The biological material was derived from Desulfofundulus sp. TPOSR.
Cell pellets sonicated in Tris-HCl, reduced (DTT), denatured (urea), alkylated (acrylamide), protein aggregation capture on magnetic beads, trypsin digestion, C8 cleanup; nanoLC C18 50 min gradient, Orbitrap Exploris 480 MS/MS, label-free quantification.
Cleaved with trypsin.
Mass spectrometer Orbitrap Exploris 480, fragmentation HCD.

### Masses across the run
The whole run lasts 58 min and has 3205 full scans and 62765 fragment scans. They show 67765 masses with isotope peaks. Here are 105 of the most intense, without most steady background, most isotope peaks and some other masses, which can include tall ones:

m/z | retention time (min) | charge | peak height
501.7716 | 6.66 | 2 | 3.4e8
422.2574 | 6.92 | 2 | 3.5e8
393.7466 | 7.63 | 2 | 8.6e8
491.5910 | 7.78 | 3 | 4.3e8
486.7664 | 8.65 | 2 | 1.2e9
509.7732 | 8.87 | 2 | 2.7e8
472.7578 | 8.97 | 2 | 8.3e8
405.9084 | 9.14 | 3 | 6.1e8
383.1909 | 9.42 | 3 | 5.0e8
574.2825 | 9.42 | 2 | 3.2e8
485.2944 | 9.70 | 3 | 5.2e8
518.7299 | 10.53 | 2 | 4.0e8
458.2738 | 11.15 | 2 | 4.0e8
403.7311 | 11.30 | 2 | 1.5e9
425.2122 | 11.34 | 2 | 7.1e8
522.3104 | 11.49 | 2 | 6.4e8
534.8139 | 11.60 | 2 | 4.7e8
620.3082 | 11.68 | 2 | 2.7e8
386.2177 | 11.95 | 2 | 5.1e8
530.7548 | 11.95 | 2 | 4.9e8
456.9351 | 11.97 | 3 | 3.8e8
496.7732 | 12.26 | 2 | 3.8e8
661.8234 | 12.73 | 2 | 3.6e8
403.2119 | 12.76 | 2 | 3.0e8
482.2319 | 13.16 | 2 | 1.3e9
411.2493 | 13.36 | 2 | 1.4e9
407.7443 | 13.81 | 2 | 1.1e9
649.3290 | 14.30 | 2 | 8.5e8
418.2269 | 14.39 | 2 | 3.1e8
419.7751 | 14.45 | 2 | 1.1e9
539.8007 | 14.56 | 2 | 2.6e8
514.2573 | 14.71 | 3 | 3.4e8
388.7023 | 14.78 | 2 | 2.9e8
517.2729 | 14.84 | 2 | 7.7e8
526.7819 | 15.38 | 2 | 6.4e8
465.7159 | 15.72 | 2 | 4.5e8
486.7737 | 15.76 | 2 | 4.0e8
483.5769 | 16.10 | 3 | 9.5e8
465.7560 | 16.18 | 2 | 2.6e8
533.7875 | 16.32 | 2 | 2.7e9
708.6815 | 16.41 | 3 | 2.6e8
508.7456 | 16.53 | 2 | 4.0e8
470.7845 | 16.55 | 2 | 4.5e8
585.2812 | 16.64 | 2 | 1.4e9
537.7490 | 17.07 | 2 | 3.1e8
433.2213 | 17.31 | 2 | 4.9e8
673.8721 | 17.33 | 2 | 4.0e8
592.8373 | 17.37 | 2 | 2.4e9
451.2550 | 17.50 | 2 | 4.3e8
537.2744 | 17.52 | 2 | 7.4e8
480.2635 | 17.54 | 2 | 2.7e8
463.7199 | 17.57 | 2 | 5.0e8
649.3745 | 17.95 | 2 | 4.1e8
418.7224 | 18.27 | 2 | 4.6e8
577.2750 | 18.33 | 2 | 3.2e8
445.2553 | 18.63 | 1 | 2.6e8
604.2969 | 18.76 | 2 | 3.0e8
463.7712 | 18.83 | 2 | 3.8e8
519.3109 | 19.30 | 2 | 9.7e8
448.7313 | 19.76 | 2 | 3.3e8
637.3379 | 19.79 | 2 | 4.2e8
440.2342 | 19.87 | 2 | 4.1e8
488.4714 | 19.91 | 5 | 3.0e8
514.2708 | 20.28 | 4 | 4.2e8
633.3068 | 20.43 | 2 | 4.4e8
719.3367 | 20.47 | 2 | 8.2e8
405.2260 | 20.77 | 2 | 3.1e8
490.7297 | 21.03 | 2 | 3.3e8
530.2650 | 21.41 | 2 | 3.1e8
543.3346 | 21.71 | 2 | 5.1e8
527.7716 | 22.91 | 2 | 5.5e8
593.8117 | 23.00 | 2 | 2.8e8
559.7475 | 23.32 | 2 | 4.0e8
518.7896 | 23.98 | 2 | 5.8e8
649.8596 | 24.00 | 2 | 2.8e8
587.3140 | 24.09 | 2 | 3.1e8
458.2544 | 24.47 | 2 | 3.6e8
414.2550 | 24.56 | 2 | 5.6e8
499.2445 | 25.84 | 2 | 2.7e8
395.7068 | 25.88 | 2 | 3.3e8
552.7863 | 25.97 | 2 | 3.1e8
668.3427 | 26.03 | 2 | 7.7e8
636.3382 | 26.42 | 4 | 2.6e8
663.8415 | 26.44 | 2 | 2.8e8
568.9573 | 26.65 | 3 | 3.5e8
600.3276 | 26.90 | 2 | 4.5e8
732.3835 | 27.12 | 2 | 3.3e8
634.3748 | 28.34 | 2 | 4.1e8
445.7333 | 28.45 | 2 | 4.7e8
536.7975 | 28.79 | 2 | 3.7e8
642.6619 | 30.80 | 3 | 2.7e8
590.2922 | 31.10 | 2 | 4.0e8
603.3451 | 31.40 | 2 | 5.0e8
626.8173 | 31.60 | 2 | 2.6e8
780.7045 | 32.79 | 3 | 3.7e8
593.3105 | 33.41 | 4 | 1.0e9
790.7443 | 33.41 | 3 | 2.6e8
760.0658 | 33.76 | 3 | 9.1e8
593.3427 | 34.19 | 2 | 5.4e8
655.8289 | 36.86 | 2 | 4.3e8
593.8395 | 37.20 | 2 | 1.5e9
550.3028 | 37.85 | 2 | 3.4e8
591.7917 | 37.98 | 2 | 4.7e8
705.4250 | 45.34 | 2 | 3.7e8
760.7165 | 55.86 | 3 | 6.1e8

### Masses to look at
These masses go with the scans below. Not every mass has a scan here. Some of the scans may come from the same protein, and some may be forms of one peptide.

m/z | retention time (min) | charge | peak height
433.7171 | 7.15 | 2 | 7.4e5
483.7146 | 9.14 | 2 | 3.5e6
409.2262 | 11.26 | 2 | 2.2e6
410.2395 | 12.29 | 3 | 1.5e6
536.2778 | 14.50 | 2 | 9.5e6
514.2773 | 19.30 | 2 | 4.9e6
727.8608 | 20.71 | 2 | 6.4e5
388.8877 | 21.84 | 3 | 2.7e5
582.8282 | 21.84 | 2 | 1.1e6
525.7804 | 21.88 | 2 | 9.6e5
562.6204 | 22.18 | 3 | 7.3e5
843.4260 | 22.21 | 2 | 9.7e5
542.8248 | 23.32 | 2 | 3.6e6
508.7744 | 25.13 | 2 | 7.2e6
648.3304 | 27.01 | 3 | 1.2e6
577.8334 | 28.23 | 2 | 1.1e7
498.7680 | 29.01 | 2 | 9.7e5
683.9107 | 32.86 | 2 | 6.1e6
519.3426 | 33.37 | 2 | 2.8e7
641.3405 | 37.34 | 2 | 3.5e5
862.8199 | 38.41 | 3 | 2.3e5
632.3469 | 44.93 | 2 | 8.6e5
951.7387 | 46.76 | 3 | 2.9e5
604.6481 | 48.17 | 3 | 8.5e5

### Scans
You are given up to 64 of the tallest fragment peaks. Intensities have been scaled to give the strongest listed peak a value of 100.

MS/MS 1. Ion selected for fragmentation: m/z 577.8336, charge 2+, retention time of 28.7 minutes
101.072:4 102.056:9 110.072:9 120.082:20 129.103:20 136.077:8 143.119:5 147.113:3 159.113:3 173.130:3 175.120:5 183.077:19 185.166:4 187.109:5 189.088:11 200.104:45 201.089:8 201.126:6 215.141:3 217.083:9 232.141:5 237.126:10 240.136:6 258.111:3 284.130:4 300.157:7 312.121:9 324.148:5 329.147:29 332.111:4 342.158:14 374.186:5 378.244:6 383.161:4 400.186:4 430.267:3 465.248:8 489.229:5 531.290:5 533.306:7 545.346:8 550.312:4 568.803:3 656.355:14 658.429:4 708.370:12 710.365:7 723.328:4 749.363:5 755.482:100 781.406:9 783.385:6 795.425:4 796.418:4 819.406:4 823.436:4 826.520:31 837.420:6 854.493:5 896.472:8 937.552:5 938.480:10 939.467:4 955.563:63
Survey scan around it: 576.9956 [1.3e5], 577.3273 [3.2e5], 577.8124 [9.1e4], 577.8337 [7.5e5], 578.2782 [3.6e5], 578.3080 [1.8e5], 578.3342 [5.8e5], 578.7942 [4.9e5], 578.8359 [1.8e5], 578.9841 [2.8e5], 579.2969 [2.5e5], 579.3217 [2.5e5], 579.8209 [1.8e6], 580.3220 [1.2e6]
Candidate sequences: {"AQEAPLSLIGR": "confident"}
Protein: NADH-FMN oxidoreductase RutF, flavin reductase (DIM6/NTAB) family (SAMN02745219_01641, A0A1M6G5Z1, Desulfofundulus thermosubterraneus)
Marked peaks:
| m/z | ion |
|---|---|
| 101.072 | imm Q |
| 102.056 | imm E |
| 173.130 | int. LS-CO |
| 175.120 | y(1) |
| 183.077 | b(2)-NH3 |
| 200.104 | b(2) |
| 201.089 | int. EA |
| 201.126 | int. LS |
| 232.141 | y(2) |
| 258.111 | int. QE |
| 312.121 | b(3)-NH3 |
| 329.147 | b(3) |
| 378.244 | y(7) 2+ |
| 383.161 | b(4)-NH3 |
| 400.186 | b(4) |
| 533.306 | y(10)-H2O 2+ |
| 545.346 | y(5) |
| 658.429 | y(6) |
| 755.482 | y(7) |
| 826.520 | y(8) |
| 937.552 | y(9)-H2O |
| 955.563 | y(9) |

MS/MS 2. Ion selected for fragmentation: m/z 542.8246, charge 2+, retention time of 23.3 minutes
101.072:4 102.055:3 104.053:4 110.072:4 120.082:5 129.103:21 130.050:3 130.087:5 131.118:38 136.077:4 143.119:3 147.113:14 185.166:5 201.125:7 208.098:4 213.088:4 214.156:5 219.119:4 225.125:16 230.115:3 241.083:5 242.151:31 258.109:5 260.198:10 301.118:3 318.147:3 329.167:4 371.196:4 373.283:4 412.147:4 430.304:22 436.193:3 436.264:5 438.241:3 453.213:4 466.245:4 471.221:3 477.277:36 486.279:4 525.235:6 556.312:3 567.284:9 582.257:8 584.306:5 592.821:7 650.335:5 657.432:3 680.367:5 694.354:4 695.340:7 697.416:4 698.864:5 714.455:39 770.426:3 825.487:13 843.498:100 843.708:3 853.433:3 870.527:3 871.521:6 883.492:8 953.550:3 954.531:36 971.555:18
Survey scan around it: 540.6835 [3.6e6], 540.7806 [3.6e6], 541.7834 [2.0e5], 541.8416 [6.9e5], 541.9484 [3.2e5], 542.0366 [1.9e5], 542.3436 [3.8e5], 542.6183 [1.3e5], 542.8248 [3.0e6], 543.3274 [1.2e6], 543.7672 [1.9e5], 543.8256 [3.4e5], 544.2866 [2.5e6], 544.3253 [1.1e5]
Candidate sequences: {"IQEGNLGLIK": "confident"}
Protein: RNA polymerase sigma factor SigA (sigA, A0A1M6A647, Desulfofundulus thermosubterraneus)
Marked peaks:
| m/z | ion |
|---|---|
| 101.072 | imm Q |
| 102.055 | imm E |
| 129.103 | y(1)-H2O |
| 130.087 | y(1)-NH3 |
| 147.113 | y(1) |
| 214.156 | a(2) |
| 225.125 | b(2)-NH3 |
| 230.115 | int. QE-CO |
| 242.151 | b(2) |
| 258.109 | int. QE |
| 260.198 | y(2) |
| 371.196 | b(3) |
| 373.283 | y(3) |
| 430.304 | y(4) |
| 477.277 | y(9)-H2O 2+ |
| 486.279 | y(9) 2+ |
| 525.235 | b(5)-NH3 |
| 657.432 | y(6) |
| 694.354 | b(7)-H2O |
| 695.340 | b(7)-NH3 |
| 714.455 | y(7) |
| 825.487 | y(8)-H2O |
| 843.498 | y(8) |
| 953.550 | y(9)-H2O |
| 954.531 | y(9)-NH3 |
| 971.555 | y(9) |

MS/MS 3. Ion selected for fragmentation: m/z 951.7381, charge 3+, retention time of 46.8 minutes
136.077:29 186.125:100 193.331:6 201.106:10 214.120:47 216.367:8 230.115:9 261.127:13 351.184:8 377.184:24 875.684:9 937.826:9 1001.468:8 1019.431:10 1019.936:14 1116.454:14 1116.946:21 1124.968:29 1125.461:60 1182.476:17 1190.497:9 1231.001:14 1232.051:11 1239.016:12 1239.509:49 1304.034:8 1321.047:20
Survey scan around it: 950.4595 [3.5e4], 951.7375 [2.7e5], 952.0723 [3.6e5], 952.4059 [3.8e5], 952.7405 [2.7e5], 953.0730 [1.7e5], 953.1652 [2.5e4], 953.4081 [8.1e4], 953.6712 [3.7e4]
Candidate sequences: not identified

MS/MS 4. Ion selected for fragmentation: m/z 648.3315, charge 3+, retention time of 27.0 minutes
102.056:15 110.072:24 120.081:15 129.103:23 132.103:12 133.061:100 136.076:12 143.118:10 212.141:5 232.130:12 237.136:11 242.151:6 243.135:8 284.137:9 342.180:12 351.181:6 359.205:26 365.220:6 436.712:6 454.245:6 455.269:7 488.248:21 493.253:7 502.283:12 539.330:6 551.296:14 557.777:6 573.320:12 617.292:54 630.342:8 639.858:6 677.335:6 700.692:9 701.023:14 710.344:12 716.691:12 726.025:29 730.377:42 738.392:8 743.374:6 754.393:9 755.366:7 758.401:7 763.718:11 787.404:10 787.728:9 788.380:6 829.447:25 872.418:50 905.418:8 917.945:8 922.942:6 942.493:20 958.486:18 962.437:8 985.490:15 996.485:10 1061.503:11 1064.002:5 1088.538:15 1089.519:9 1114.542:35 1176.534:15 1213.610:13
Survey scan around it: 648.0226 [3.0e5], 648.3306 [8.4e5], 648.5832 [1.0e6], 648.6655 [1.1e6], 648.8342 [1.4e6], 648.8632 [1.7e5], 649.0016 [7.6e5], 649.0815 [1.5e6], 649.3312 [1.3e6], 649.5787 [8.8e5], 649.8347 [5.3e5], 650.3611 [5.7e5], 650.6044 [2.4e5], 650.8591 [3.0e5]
Candidate sequences: {"GISREEAEIEVLEEPSR": "confident"}
Protein: RNA-binding protein KhpB (khpB, A0A1M6D2K9, Desulfofundulus thermosubterraneus)
Marked peaks:
| m/z | ion |
|---|---|
| 102.056 | imm E |
| 143.118 | a(2) |
| 342.180 | y(3)-NH3 |
| 359.205 | y(3) |
| 436.712 | b(8) 2+ |
| 488.248 | y(4) |
| 493.253 | b(9) 2+ |
| 557.777 | b(10) 2+ |
| 617.292 | y(5) |
| 730.377 | y(6) |
| 743.374 | b(7) |
| 829.447 | y(7) |
| 872.418 | b(8) |
| 958.486 | y(8) |
| 985.490 | b(9) |
| 1114.542 | b(10) |
| 1213.610 | b(11) |

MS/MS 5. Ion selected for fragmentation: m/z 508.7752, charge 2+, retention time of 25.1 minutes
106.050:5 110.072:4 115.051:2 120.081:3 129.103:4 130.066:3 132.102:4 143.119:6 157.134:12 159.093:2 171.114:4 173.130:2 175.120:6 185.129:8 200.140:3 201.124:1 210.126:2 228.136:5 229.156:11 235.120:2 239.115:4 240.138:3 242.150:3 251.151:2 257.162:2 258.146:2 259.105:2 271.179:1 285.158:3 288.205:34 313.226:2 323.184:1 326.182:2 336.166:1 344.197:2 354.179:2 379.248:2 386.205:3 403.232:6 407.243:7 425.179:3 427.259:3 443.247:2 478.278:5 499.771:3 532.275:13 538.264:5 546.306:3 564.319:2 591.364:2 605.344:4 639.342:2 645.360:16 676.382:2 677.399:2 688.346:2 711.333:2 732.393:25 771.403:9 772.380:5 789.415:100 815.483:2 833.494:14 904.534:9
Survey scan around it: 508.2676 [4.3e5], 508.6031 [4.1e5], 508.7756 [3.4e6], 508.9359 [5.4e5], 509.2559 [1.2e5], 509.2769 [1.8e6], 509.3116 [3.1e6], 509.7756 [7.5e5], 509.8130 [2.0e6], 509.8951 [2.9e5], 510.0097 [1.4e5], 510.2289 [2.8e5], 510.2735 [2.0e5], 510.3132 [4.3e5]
Candidate sequences: {"GGIGSLEDIR": "confident"}
Protein: Imidazole glycerol phosphate synthase subunit HisF (hisF, A0A1M6IUI9, Desulfofundulus thermosubterraneus)
Marked peaks:
| m/z | ion |
|---|---|
| 115.051 | b(2) |
| 143.119 | int. GI-CO |
| 171.114 | int. GI |
| 173.130 | int. SL-CO |
| 175.120 | y(1) |
| 200.140 | a(3) |
| 201.124 | int. SL |
| 210.126 | b(3)-H2O |
| 228.136 | b(3) |
| 240.138 | int. IGS-H2O |
| 257.162 | a(4) |
| 258.146 | int. IGS |
| 271.179 | y(2)-NH3 |
| 285.158 | b(4) |
| 288.205 | y(2) |
| 323.184 | y(5) 2+ |
| 354.179 | b(5)-H2O |
| 386.205 | y(3)-NH3 |
| 403.232 | y(3) |
| 499.771 | prec-H2O 2+ |
| 532.275 | y(4) |
| 645.360 | y(5) |
| 711.333 | b(8)-H2O |
| 732.393 | y(6) |
| 771.403 | y(7)-H2O |
| 789.415 | y(7) |

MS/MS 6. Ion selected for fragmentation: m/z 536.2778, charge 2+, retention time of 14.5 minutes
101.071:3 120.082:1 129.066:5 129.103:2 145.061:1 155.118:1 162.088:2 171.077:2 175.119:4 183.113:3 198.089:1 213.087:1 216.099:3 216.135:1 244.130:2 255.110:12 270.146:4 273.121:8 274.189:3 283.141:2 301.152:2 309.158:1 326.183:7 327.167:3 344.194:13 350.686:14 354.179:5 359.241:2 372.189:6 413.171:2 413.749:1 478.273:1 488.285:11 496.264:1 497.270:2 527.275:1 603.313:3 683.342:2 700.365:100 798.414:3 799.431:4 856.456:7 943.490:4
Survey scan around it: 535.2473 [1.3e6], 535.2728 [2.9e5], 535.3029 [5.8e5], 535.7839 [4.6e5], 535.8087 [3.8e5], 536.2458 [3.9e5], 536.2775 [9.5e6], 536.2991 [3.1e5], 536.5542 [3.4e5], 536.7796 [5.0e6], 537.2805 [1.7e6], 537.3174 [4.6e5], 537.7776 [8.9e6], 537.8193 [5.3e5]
Candidate sequences: {"GASGVPDEAIR": "confident"}
Protein: Fructose-bisphosphate aldolase, class II (SAMN02745219_02846, A0A1M6KCB1, Desulfofundulus thermosubterraneus)
Marked peaks:
| m/z | ion |
|---|---|
| 101.071 | a(2) |
| 129.066 | b(2) |
| 145.061 | int. SG |
| 175.119 | y(1) |
| 198.089 | b(3)-H2O |
| 213.087 | int. PD |
| 216.099 | b(3) |
| 244.130 | int. SGV |
| 255.110 | b(4)-H2O |
| 273.121 | b(4) |
| 344.194 | a(5) |
| 350.686 | y(6) 2+ |
| 354.179 | b(5)-H2O |
| 359.241 | y(3) |
| 372.189 | b(5) |
| 413.171 | int. PDEA |
| 488.285 | y(4) |
| 527.275 | prec-H2O 2+ |
| 603.313 | y(5) |
| 683.342 | y(6)-NH3 |
| 700.365 | y(6) |
| 799.431 | y(7) |
| 856.456 | y(8) |
| 943.490 | y(9) |

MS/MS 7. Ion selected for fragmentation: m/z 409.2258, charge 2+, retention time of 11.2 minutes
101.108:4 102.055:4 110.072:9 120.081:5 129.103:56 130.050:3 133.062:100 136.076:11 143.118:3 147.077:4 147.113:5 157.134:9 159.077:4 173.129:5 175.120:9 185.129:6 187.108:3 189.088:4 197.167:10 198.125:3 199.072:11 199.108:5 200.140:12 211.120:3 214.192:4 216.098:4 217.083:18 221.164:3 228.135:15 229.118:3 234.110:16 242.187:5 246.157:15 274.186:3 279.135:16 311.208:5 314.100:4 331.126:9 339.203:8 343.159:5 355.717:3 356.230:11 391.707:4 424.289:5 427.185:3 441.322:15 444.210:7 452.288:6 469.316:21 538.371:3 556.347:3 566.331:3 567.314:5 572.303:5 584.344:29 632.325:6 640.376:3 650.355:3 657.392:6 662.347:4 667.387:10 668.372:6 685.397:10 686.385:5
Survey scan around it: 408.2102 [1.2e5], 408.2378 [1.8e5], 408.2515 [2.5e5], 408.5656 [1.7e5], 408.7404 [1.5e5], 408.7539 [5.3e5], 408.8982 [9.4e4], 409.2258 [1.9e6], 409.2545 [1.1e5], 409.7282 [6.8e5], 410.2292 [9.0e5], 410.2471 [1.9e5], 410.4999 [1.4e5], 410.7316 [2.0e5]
Candidate sequences: {"KINIDTN": "confident"}
Protein: Fructose-bisphosphate aldolase, class II (SAMN02745219_02846, A0A1M6KCB1, Desulfofundulus thermosubterraneus)
Marked peaks:
| m/z | ion |
|---|---|
| 101.108 | a(1) |
| 133.062 | y(1) |
| 200.140 | int. IN-CO |
| 214.192 | a(2) |
| 216.098 | y(2)-H2O |
| 217.083 | y(2)-NH3 |
| 228.135 | int. IN |
| 229.118 | int. ID |
| 234.110 | y(2) |
| 242.187 | b(2) |
| 331.126 | y(3)-H2O |
| 339.203 | b(3)-NH3 |
| 356.230 | b(3) |
| 441.322 | a(4) |
| 444.210 | y(4)-H2O |
| 452.288 | b(4)-NH3 |
| 469.316 | b(4) |
| 556.347 | a(5) |
| 566.331 | b(5)-H2O |
| 567.314 | b(5)-NH3 |
| 584.344 | b(5) |
| 657.392 | a(6) |
| 667.387 | b(6)-H2O |
| 668.372 | b(6)-NH3 |
| 685.397 | b(6) |

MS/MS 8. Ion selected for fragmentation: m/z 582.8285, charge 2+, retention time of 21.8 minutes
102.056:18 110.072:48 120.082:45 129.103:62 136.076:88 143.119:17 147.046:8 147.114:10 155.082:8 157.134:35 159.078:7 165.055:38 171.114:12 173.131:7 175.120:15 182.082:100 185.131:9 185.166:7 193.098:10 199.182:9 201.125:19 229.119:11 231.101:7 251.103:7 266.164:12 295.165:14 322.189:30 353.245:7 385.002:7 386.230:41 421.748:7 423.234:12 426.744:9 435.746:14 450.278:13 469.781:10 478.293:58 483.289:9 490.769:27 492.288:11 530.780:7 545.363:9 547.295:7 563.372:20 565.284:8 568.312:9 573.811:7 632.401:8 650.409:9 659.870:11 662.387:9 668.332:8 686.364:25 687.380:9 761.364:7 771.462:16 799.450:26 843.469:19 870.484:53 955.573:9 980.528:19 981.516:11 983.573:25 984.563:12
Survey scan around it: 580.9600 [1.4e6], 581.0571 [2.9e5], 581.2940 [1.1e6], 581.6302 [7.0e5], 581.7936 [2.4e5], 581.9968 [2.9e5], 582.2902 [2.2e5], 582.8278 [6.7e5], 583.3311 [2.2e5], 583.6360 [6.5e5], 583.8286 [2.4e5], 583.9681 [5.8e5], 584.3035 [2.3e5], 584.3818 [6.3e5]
Candidate sequences: {"ALHKISYGLY": "confident"}
Protein: NADH-FMN oxidoreductase RutF, flavin reductase (DIM6/NTAB) family (SAMN02745219_01641, A0A1M6G5Z1, Desulfofundulus thermosubterraneus)
Marked peaks:
| m/z | ion |
|---|---|
| 110.072 | imm H |
| 136.076 | imm Y |
| 143.119 | int. GL-CO |
| 157.134 | a(2) |
| 171.114 | int. GL |
| 173.131 | int. IS-CO |
| 182.082 | y(1) |
| 185.131 | b(2) |
| 201.125 | int. IS |
| 251.103 | int. SY |
| 266.164 | int. HK |
| 295.165 | y(2) |
| 322.189 | b(3) |
| 426.744 | b(8)-H2O 2+ |
| 435.746 | b(8) 2+ |
| 450.278 | b(4) |
| 483.289 | b(9)-H2O 2+ |
| 490.769 | y(8) 2+ |
| 492.288 | b(9) 2+ |
| 545.363 | b(5)-H2O |
| 547.295 | y(9) 2+ |
| 563.372 | b(5) |
| 573.811 | prec-H2O 2+ |
| 632.401 | b(6)-H2O |
| 650.409 | b(6) |
| 843.469 | y(7) |
| 870.484 | b(8) |
| 955.573 | a(9) |
| 980.528 | y(8) |
| 983.573 | b(9) |

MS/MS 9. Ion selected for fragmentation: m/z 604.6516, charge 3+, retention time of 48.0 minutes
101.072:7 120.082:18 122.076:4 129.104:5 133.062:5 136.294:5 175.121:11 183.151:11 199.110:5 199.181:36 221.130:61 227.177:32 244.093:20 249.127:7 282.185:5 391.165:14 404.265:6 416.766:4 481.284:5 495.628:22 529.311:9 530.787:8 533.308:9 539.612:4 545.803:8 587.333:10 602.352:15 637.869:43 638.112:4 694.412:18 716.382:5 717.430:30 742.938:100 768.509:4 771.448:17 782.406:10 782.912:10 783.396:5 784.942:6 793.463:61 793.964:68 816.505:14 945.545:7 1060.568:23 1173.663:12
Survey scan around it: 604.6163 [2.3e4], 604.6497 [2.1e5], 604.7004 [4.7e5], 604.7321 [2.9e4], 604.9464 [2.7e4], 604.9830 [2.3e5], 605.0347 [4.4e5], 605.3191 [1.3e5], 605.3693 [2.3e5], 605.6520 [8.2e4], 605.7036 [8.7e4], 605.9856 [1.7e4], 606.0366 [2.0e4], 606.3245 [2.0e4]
Candidate sequences: {"TFDQFIDEVLAETKR": "probable"}
Protein: Uncharacterized protein (SAMN02745219_00279, A0A1M6B2R5, Desulfofundulus thermosubterraneus)
Marked peaks:
| m/z | ion |
|---|---|
| 101.072 | imm Q |
| 120.082 | imm F |
| 175.121 | y(1) |
| 221.130 | a(2) |
| 249.127 | b(2) |
| 391.165 | int. FDQ |
| 404.265 | y(3) |
| 530.787 | y(9) 2+ |
| 533.308 | y(4) |
| 587.333 | y(10) 2+ |
| 716.382 | y(12)-NH3 2+ |
| 717.430 | y(6) |
| 782.406 | y(13) 2+ |
| 782.912 | y(13) 2+ 13C |
| 816.505 | y(7) |
| 945.545 | y(8) |
| 1060.568 | y(9) |
| 1173.663 | y(10) |

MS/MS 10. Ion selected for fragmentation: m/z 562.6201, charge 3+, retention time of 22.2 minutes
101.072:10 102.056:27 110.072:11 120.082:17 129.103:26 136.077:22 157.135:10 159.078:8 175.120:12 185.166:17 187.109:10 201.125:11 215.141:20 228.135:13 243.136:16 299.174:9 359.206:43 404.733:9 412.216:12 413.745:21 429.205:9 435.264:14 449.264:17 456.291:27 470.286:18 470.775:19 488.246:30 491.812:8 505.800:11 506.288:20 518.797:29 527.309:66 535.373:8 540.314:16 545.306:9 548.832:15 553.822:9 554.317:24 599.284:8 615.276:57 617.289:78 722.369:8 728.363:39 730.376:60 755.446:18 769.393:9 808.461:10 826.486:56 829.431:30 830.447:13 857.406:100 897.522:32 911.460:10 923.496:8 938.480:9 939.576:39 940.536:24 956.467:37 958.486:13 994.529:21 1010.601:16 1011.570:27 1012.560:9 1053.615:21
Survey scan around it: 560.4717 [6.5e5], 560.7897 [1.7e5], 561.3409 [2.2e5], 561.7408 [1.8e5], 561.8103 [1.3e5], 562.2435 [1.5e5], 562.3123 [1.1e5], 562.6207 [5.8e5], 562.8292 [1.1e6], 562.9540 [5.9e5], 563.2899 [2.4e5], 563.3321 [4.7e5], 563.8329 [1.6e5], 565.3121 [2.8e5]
Against scan 4, the neutral mass is about 257.13 Da lighter. The peaks in common include scan 4's y(3), y(4), y(5), y(6) and y(8). Moved by the same mass, divided by the ion's charge: that scan's b(8) to 615.276 (b(5) here), b(9) to 728.363 (b(6) here), b(10) to 857.406 (b(7) here), b(10) 2+ to 429.205 (b(7) 2+ here), b(11) to 956.467 (b(8) here).
Candidate sequences: {"REEAEIEVLEEPSR": "confident"}
Protein: RNA-binding protein KhpB (khpB, A0A1M6D2K9, Desulfofundulus thermosubterraneus)
Marked peaks:
| m/z | ion |
|---|---|
| 102.056 | imm E |
| 175.120 | y(1) |
| 359.206 | y(3) |
| 429.205 | b(7) 2+ |
| 488.246 | y(4) |
| 599.284 | y(5)-H2O |
| 615.276 | b(5) |
| 617.289 | y(5) |
| 728.363 | b(6) |
| 730.376 | y(6) |
| 857.406 | b(7) |
| 956.467 | b(8) |
| 958.486 | y(8) |

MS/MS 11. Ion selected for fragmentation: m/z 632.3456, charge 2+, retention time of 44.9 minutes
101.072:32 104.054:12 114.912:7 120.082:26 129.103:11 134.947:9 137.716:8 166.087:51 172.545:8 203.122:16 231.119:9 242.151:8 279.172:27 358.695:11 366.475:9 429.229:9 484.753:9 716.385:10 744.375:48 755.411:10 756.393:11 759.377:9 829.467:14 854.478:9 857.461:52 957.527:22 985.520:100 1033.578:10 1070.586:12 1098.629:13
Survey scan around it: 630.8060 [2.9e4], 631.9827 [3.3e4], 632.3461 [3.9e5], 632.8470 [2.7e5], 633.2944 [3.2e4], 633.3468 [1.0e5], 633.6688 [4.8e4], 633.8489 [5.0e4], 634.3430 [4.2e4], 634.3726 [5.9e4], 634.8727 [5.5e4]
Candidate sequences: {"MVERDILQLF": "confident"}
Protein: Uncharacterized protein (SAMN02745219_00279, A0A1M6B2R5, Desulfofundulus thermosubterraneus)
Marked peaks:
| m/z | ion |
|---|---|
| 101.072 | imm Q |
| 104.054 | imm M |
| 120.082 | imm F |
| 166.087 | y(1) |
| 203.122 | a(2) |
| 231.119 | b(2) |
| 242.151 | int. LQ |
| 279.172 | y(2) |
| 429.229 | b(7) 2+ |
| 484.753 | b(8)-NH3 2+ |
| 716.385 | a(6) |
| 744.375 | b(6) |
| 829.467 | a(7) |
| 857.461 | b(7) |
| 957.527 | a(8) |
| 985.520 | b(8) |
| 1033.578 | y(8) |

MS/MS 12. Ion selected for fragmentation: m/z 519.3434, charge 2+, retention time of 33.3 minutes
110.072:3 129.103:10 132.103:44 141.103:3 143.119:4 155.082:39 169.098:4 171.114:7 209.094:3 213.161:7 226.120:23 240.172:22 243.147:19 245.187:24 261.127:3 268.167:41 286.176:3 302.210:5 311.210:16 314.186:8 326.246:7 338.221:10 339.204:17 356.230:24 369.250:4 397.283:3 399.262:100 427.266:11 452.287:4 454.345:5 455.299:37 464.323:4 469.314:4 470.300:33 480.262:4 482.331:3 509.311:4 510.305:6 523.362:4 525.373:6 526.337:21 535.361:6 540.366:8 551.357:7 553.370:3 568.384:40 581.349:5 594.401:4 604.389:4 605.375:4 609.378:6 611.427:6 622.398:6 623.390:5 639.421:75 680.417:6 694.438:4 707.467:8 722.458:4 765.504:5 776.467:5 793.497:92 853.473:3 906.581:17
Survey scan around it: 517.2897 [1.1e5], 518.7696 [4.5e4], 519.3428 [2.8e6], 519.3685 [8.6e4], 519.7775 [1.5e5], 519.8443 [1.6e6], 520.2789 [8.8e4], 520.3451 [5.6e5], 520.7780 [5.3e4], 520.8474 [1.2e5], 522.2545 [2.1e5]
Candidate sequences: {"KGQIVLPVAL": "confident"}
Protein: AbrB/MazE/SpoVT family DNA-binding domain-containing protein (GFC01_06555, A0A6N7IPU2, Desulfofundulus thermobenzoicus)
Marked peaks:
| m/z | ion |
|---|---|
| 132.103 | y(1) |
| 169.098 | b(2)-NH3 |
| 268.167 | int. PVA |
| 302.210 | y(3) |
| 311.210 | b(6)-H2O 2+ |
| 314.186 | b(3) |
| 326.246 | int. IVL |
| 399.262 | y(4) |
| 427.266 | b(4) |
| 509.311 | b(5)-NH3 |
| 526.337 | b(5) |
| 611.427 | a(6) |
| 622.398 | b(6)-NH3 |
| 639.421 | b(6) |
| 906.581 | b(9) |

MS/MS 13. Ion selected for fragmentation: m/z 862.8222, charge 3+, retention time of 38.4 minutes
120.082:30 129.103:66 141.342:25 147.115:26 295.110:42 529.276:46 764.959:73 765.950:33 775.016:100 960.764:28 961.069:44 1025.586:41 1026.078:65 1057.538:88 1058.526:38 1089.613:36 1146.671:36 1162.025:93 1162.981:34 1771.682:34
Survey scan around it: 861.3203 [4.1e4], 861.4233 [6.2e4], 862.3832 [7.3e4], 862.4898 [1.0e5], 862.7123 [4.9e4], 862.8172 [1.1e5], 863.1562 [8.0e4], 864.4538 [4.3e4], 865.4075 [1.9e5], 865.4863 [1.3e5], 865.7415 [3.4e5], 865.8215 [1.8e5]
Candidate sequences: {"MYLKEIGRIPLLTPEEEIELAK via the M+1 peak": "probable"}
Protein: RNA polymerase sigma factor SigA (sigA, A0A1M6A647, Desulfofundulus thermosubterraneus)
Marked peaks:
| m/z | ion |
|---|---|
| 129.103 | y(1)-H2O |
| 147.115 | y(1) |
| 295.110 | b(2) |
| 529.276 | y(9) 2+ |
| 764.959 | b(13) 2+ |
| 961.069 | y(17) 2+ |
| 1025.586 | y(18) 2+ |
| 1057.538 | y(9) |
| 1089.613 | y(19) 2+ |

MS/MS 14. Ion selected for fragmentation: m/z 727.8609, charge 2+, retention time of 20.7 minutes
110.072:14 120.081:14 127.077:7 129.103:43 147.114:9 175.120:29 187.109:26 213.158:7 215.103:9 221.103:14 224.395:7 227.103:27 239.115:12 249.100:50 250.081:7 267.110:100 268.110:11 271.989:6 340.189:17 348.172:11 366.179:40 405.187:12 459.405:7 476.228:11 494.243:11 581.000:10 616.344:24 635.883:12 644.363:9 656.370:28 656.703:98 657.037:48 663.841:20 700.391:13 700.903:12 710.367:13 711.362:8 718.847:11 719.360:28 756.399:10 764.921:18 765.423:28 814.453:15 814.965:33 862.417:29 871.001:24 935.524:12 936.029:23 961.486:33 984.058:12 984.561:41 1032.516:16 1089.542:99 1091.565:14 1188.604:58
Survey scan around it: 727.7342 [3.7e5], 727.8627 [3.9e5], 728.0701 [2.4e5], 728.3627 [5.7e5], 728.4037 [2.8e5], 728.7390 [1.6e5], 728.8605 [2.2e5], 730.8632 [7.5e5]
Candidate sequences: {"EHVGAVMDLAQER": "confident"}
Protein: Elongation factor 4 (lepA, A0A1M6ABP5, Desulfofundulus thermosubterraneus)
Marked peaks:
| m/z | ion |
|---|---|
| 110.072 | imm H |
| 175.120 | y(1) |
| 239.115 | a(2) |
| 249.100 | b(2)-H2O |
| 267.110 | b(2) |
| 348.172 | b(3)-H2O |
| 366.179 | b(3) |
| 405.187 | b(4)-H2O |
| 476.228 | b(5)-H2O |
| 494.243 | b(5) |
| 616.344 | y(5) |
| 718.847 | prec-H2O 2+ |
| 862.417 | y(7) |
| 961.486 | y(8) |
| 1032.516 | y(9) |
| 1089.542 | y(10) |
| 1188.604 | y(11) |

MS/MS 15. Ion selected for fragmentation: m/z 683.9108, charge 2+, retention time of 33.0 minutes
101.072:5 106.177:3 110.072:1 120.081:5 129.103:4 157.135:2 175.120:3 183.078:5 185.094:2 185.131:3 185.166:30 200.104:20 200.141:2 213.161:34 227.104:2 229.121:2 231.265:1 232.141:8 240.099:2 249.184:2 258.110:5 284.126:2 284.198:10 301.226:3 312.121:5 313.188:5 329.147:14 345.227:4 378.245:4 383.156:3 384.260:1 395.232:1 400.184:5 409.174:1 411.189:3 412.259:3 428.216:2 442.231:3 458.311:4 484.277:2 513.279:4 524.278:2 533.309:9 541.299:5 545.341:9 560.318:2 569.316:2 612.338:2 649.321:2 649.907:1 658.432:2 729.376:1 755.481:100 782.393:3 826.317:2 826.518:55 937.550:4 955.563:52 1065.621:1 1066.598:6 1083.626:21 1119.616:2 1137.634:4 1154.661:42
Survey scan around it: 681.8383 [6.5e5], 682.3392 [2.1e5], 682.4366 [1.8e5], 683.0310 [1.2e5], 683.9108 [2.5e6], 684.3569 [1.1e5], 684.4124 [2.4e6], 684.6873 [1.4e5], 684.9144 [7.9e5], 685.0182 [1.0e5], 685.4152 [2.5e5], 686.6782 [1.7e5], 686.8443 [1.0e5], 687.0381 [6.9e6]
Against scan 1, the neutral mass is about 212.15 Da heavier. The peaks in common include that scan's y(1), y(2), y(5), y(6), y(7), y(7) 2+, y(8) and y(9). Shifted by that mass: that scan's b(2) to 412.259 (b(4) here), b(3) to 541.299 (b(5) here), b(4) to 612.338 (b(6) here).
Candidate sequences: {"VLAQEAPLSLIGR": "confident"}
Protein: NADH-FMN oxidoreductase RutF, flavin reductase (DIM6/NTAB) family (SAMN02745219_01641, A0A1M6G5Z1, Desulfofundulus thermosubterraneus)
Marked peaks:
| m/z | ion |
|---|---|
| 101.072 | imm Q |
| 157.135 | int. LA-CO |
| 175.120 | y(1) |
| 185.131 | int. LA |
| 185.166 | a(2) |
| 200.104 | int. AQ |
| 213.161 | b(2) |
| 232.141 | y(2) |
| 240.099 | int. QE-H2O |
| 258.110 | int. QE |
| 284.198 | b(3) |
| 313.188 | int. LAQ |
| 329.147 | int. AQE |
| 345.227 | y(3) |
| 378.245 | y(7) 2+ |
| 384.260 | a(4) |
| 395.232 | b(4)-NH3 |
| 400.184 | int. AQEA |
| 412.259 | b(4) |
| 442.231 | int. LAQE |
| 458.311 | y(4) |
| 524.278 | b(5)-NH3 |
| 533.309 | y(10)-H2O 2+ |
| 541.299 | b(5) |
| 545.341 | y(5) |
| 569.316 | y(11)-NH3 2+ |
| 612.338 | b(6) |
| 658.432 | y(6) |
| 755.481 | y(7) |
| 826.518 | y(8) |
| 937.550 | y(9)-H2O |
| 955.563 | y(9) |
| 1065.621 | y(10)-H2O |
| 1066.598 | y(10)-NH3 |
| 1083.626 | y(10) |
| 1137.634 | y(11)-NH3 |
| 1154.661 | y(11) |

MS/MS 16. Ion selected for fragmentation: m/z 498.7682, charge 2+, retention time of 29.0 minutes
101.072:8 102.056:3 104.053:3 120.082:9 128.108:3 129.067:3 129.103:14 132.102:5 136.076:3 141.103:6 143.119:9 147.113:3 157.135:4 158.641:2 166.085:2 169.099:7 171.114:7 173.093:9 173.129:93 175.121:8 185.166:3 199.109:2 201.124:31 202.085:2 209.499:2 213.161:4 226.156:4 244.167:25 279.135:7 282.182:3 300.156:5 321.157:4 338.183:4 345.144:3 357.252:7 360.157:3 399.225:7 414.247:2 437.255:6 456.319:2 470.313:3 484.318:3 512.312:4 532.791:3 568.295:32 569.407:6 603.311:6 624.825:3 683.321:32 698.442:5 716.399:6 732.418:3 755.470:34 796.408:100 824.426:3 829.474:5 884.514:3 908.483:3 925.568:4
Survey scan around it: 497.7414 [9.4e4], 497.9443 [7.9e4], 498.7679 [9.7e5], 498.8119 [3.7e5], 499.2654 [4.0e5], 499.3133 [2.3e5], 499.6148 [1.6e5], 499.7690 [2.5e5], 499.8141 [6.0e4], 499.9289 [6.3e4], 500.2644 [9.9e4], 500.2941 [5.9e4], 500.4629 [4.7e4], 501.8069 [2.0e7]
Candidate sequences: {"TVLDMVYR": "probable"}
Protein: Imidazole glycerol phosphate synthase subunit HisF (hisF, A0A1M6IUI9, Desulfofundulus thermosubterraneus)
Marked peaks:
| m/z | ion |
|---|---|
| 104.053 | imm M |
| 136.076 | imm Y |
| 173.129 | a(2) |
| 175.121 | y(1) |
| 185.166 | int. VL-CO |
| 201.124 | b(2) |
| 213.161 | int. VL |
| 321.157 | y(2)-NH3 |
| 338.183 | y(2) |
| 437.255 | y(3) |
| 568.295 | y(4) |
| 683.321 | y(5) |
| 796.408 | y(6) |
Looks chimeric with: AGLGEIVLPK (2+, m/z 498.81): b(2) 129.067, y(1) 147.113, y(2) 244.167, y(3) 357.252, y(4) 456.319, y(5) 569.407, y(7) 755.470

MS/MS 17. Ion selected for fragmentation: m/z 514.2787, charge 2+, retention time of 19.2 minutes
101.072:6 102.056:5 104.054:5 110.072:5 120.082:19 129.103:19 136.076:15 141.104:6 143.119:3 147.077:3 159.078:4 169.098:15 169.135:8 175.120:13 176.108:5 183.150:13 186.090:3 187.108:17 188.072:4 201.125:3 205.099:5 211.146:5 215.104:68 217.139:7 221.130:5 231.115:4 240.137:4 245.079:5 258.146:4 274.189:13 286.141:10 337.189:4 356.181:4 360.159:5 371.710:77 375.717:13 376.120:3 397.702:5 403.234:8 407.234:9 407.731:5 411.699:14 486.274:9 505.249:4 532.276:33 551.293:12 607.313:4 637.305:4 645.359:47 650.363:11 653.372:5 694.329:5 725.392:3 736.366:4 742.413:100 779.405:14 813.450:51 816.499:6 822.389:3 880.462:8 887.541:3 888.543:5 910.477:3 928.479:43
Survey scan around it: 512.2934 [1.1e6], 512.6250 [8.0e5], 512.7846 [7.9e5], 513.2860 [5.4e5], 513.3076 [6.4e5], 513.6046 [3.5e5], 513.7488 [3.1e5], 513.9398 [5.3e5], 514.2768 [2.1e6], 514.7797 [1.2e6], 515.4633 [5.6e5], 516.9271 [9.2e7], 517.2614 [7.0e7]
Candidate sequences: {"VDAPLEEVR": "confident"}
Protein: N-(5'-phosphoribosyl)anthranilate isomerase (trpF, A0A1M6HGQ9, Desulfofundulus thermosubterraneus)
Marked peaks:
| m/z | ion |
|---|---|
| 102.056 | imm E |
| 141.104 | int. AP-CO |
| 169.098 | int. AP |
| 175.120 | y(1) |
| 183.150 | int. PL-CO |
| 187.108 | a(2) |
| 211.146 | int. PL |
| 215.104 | b(2) |
| 258.146 | a(3) |
| 274.189 | y(2) |
| 286.141 | b(3) |
| 371.710 | y(6) 2+ |
| 403.234 | y(3) |
| 532.276 | y(4) |
| 607.313 | b(6)-H2O |
| 645.359 | y(5) |
| 725.392 | y(6)-NH3 |
| 742.413 | y(6) |
| 813.450 | y(7) |
| 928.479 | y(8) |

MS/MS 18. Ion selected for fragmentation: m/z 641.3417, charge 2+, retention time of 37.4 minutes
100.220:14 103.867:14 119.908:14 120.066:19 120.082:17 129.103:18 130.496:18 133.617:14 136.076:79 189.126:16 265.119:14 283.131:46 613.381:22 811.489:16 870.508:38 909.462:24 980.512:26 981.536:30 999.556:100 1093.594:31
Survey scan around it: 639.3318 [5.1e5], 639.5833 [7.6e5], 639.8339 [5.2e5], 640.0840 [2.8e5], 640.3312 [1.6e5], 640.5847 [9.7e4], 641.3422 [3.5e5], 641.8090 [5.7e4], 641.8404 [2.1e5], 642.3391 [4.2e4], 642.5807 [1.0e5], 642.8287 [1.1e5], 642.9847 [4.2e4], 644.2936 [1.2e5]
Candidate sequences: {"STLADRLLEYT": "confident"}
Protein: Elongation factor 4 (lepA, A0A1M6ABP5, Desulfofundulus thermosubterraneus)
Marked peaks:
| m/z | ion |
|---|---|
| 120.066 | y(1) |
| 136.076 | imm Y |
| 265.119 | y(2)-H2O |
| 283.131 | y(2) |
| 870.508 | b(8) |
| 909.462 | y(7) |
| 980.512 | y(8) |
| 981.536 | b(9)-H2O |
| 999.556 | b(9) |
| 1093.594 | y(9) |

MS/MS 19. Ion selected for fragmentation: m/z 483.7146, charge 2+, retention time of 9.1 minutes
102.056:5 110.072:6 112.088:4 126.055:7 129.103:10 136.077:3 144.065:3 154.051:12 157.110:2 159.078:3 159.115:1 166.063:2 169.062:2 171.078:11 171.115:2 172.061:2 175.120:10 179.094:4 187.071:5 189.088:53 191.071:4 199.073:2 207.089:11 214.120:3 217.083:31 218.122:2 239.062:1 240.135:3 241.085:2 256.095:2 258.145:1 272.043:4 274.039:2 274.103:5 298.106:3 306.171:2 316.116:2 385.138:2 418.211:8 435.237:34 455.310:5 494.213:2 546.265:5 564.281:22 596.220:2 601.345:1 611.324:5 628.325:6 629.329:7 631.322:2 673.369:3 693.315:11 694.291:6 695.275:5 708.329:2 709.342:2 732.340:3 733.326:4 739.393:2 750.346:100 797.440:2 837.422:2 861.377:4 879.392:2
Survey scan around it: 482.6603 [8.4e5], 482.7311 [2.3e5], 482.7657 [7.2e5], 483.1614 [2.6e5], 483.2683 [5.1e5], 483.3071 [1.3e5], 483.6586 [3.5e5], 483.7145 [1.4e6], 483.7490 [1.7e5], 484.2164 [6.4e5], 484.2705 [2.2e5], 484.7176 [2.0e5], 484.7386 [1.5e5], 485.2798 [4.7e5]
Candidate sequences: {"SEGEEPYR": "confident"}
Protein: RNA-binding protein KhpB (khpB, A0A1M6D2K9, Desulfofundulus thermosubterraneus)
Marked peaks:
| m/z | ion |
|---|---|
| 102.056 | imm E |
| 112.088 | imm R-NH3 |
| 136.077 | imm Y |
| 157.110 | y(1)-H2O |
| 159.078 | int. EG-CO |
| 169.062 | int. EG-H2O |
| 175.120 | y(1) |
| 187.071 | int. EG |
| 189.088 | a(2) |
| 199.073 | b(2)-H2O |
| 217.083 | b(2) |
| 256.095 | b(3)-H2O |
| 274.103 | b(3) |
| 298.106 | int. EGE-H2O |
| 316.116 | int. EGE |
| 385.138 | b(4)-H2O |
| 418.211 | y(3)-NH3 |
| 435.237 | y(3) |
| 546.265 | y(4)-H2O |
| 564.281 | y(4) |
| 732.340 | y(6)-H2O |
| 733.326 | y(6)-NH3 |
| 750.346 | y(6) |
| 861.377 | y(7)-H2O |
| 879.392 | y(7) |

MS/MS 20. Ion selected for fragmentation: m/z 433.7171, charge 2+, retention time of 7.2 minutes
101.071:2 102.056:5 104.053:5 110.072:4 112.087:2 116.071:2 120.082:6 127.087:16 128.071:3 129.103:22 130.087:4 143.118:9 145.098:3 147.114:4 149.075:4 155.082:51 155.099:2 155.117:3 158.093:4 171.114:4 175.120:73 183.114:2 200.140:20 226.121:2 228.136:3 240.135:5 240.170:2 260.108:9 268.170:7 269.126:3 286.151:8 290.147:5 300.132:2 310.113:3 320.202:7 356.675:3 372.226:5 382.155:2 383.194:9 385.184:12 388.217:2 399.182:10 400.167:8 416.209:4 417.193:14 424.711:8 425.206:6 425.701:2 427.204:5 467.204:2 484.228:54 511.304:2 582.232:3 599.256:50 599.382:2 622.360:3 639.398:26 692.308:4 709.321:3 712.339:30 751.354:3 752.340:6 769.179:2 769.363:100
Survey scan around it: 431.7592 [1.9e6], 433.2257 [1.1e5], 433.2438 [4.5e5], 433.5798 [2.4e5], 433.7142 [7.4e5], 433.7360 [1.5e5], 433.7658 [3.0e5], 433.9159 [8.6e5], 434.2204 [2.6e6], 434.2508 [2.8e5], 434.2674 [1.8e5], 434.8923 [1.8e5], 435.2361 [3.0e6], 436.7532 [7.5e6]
Candidate sequences: {"PGLDGHDR": "probable"}
Protein: Methylmalonyl-CoA mutase, C-terminal domain (SAMN02745219_00419, A0A1M6BJQ0, Desulfofundulus thermosubterraneus)
Marked peaks:
| m/z | ion |
|---|---|
| 110.072 | imm H |
| 112.087 | imm R-NH3 |
| 127.087 | a(2) |
| 143.118 | int. GL-CO |
| 155.082 | b(2) |
| 158.093 | y(1)-NH3 |
| 171.114 | int. GL |
| 175.120 | y(1) |
| 240.170 | a(3) |
| 268.170 | b(3) |
| 290.147 | y(2) |
| 300.132 | y(5) 2+ |
| 310.113 | int. DGH |
| 356.675 | y(6) 2+ |
| 383.194 | b(4) |
| 385.184 | y(7) 2+ |
| 424.711 | prec-H2O 2+ |
| 427.204 | y(3) |
| 467.204 | y(4)-NH3 |
| 484.228 | y(4) |
| 582.232 | y(5)-NH3 |
| 599.256 | y(5) |
| 692.308 | b(7) |
| 712.339 | y(6) |
| 751.354 | y(7)-H2O |
| 752.340 | y(7)-NH3 |
| 769.363 | y(7) |

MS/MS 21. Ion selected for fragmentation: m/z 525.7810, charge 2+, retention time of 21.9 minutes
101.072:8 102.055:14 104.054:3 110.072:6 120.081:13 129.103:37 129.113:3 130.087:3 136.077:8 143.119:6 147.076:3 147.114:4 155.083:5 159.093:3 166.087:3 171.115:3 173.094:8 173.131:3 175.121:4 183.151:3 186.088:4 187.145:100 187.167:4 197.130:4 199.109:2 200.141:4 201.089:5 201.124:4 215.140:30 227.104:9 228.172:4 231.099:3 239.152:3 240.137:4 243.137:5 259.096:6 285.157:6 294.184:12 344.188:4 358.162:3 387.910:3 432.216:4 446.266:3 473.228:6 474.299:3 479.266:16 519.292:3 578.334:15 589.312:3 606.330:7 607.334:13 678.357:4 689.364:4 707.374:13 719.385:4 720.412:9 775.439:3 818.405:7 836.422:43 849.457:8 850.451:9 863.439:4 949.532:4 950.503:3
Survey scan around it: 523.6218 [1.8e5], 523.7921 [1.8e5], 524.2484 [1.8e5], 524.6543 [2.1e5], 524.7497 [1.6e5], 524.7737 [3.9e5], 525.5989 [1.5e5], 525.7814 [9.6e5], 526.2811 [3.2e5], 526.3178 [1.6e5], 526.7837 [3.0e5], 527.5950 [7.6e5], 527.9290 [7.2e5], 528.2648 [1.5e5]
Candidate sequences: {"TLEEVGQKF": "confident"}
Protein: RNA polymerase sigma factor SigA (sigA, A0A1M6A647, Desulfofundulus thermosubterraneus)
Marked peaks:
| m/z | ion |
|---|---|
| 101.072 | imm Q |
| 102.055 | imm E |
| 120.081 | imm F |
| 166.087 | y(1) |
| 186.088 | int. GQ |
| 187.145 | a(2) |
| 197.130 | b(2)-H2O |
| 215.140 | b(2) |
| 231.099 | int. EE-CO |
| 240.137 | y(4) 2+ |
| 243.137 | int. LE |
| 259.096 | int. EE |
| 285.157 | int. VGQ |
| 294.184 | y(2) |
| 344.188 | b(3) |
| 358.162 | int. EEV |
| 473.228 | b(4) |
| 479.266 | y(4) |
| 578.334 | y(5) |
| 689.364 | y(6)-H2O |
| 707.374 | y(6) |
| 818.405 | y(7)-H2O |
| 836.422 | y(7) |

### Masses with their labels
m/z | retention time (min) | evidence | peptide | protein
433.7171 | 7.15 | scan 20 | PGLDGHDR | Methylmalonyl-CoA mutase, C-terminal domain (A0A1M6BJQ0)
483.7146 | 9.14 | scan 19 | SEGEEPYR | khpB
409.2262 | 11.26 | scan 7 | KINIDTN | Fructose-bisphosphate aldolase, class II (A0A1M6KCB1)
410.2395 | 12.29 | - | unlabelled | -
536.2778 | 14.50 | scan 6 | GASGVPDEAIR | Fructose-bisphosphate aldolase, class II (A0A1M6KCB1)
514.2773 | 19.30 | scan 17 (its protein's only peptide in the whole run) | VDAPLEEVR | trpF (rests on one peptide)
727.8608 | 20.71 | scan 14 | EHVGAVMDLAQER | lepA
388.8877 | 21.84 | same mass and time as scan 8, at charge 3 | ALHKISYGLY | NADH-FMN oxidoreductase RutF, flavin reductase (DIM6/NTAB) family (A0A1M6G5Z1)
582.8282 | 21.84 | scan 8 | ALHKISYGLY | NADH-FMN oxidoreductase RutF, flavin reductase (DIM6/NTAB) family (A0A1M6G5Z1)
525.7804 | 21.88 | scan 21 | TLEEVGQKF | sigA
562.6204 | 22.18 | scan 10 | REEAEIEVLEEPSR | khpB
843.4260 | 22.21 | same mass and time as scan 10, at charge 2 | REEAEIEVLEEPSR | khpB
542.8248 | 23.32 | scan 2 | IQEGNLGLIK | sigA
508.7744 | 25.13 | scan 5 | GGIGSLEDIR | hisF
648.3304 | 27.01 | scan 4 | GISREEAEIEVLEEPSR | khpB
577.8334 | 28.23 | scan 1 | AQEAPLSLIGR | NADH-FMN oxidoreductase RutF, flavin reductase (DIM6/NTAB) family (A0A1M6G5Z1)
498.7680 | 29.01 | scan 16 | TVLDMVYR | hisF
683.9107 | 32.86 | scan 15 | VLAQEAPLSLIGR | NADH-FMN oxidoreductase RutF, flavin reductase (DIM6/NTAB) family (A0A1M6G5Z1)
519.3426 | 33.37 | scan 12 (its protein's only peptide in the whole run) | KGQIVLPVAL | AbrB/MazE/SpoVT family DNA-binding domain-containing protein (A0A6N7IPU2) (rests on one peptide)
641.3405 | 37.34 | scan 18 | STLADRLLEYT | lepA
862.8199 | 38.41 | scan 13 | MYLKEIGRIPLLTPEEEIELAK via the M+1 peak | sigA
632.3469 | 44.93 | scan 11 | MVERDILQLF | Uncharacterized protein (A0A1M6B2R5)
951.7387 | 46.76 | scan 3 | unlabelled | -
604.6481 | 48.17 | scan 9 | TFDQFIDEVLAETKR | Uncharacterized protein (A0A1M6B2R5)

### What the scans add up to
- Scans 1, 8 and 15: 3 peptides of NADH-FMN oxidoreductase RutF, flavin reductase (DIM6/NTAB) family (SAMN02745219_01641, A0A1M6G5Z1, Desulfofundulus thermosubterraneus). These scans cover residues 5-14 and 66-78 of its 228 residues.
- Scans 2, 13 and 21: 3 peptides of RNA polymerase sigma factor SigA (sigA, A0A1M6A647, Desulfofundulus thermosubterraneus). These scans cover residues 96-117, 156-165 and 323-331 of its 363 residues.
- Scans 4, 10 and 19: 3 peptides of RNA-binding protein KhpB (khpB, A0A1M6D2K9, Desulfofundulus thermosubterraneus). These scans cover residues 23-39 and 191-198 of its 206 residues.
- Scans 5 and 16: 2 peptides of Imidazole glycerol phosphate synthase subunit HisF (hisF, A0A1M6IUI9, Desulfofundulus thermosubterraneus). These scans cover residues 61-68 and 81-90 of its 254 residues.
- Scans 6 and 7: 2 peptides of Fructose-bisphosphate aldolase, class II (SAMN02745219_02846, A0A1M6KCB1, Desulfofundulus thermosubterraneus). These scans cover residues 209-219 and 228-234 of its 286 residues.
- Scans 9 and 11: 2 peptides of Uncharacterized protein (SAMN02745219_00279, A0A1M6B2R5, Desulfofundulus thermosubterraneus). These scans cover residues 1-10 and 69-83 of its 223 residues.
- Scans 14 and 18: 2 peptides of Elongation factor 4 (lepA, A0A1M6ABP5, Desulfofundulus thermosubterraneus). These scans cover residues 20-30 and 415-427 of its 600 residues.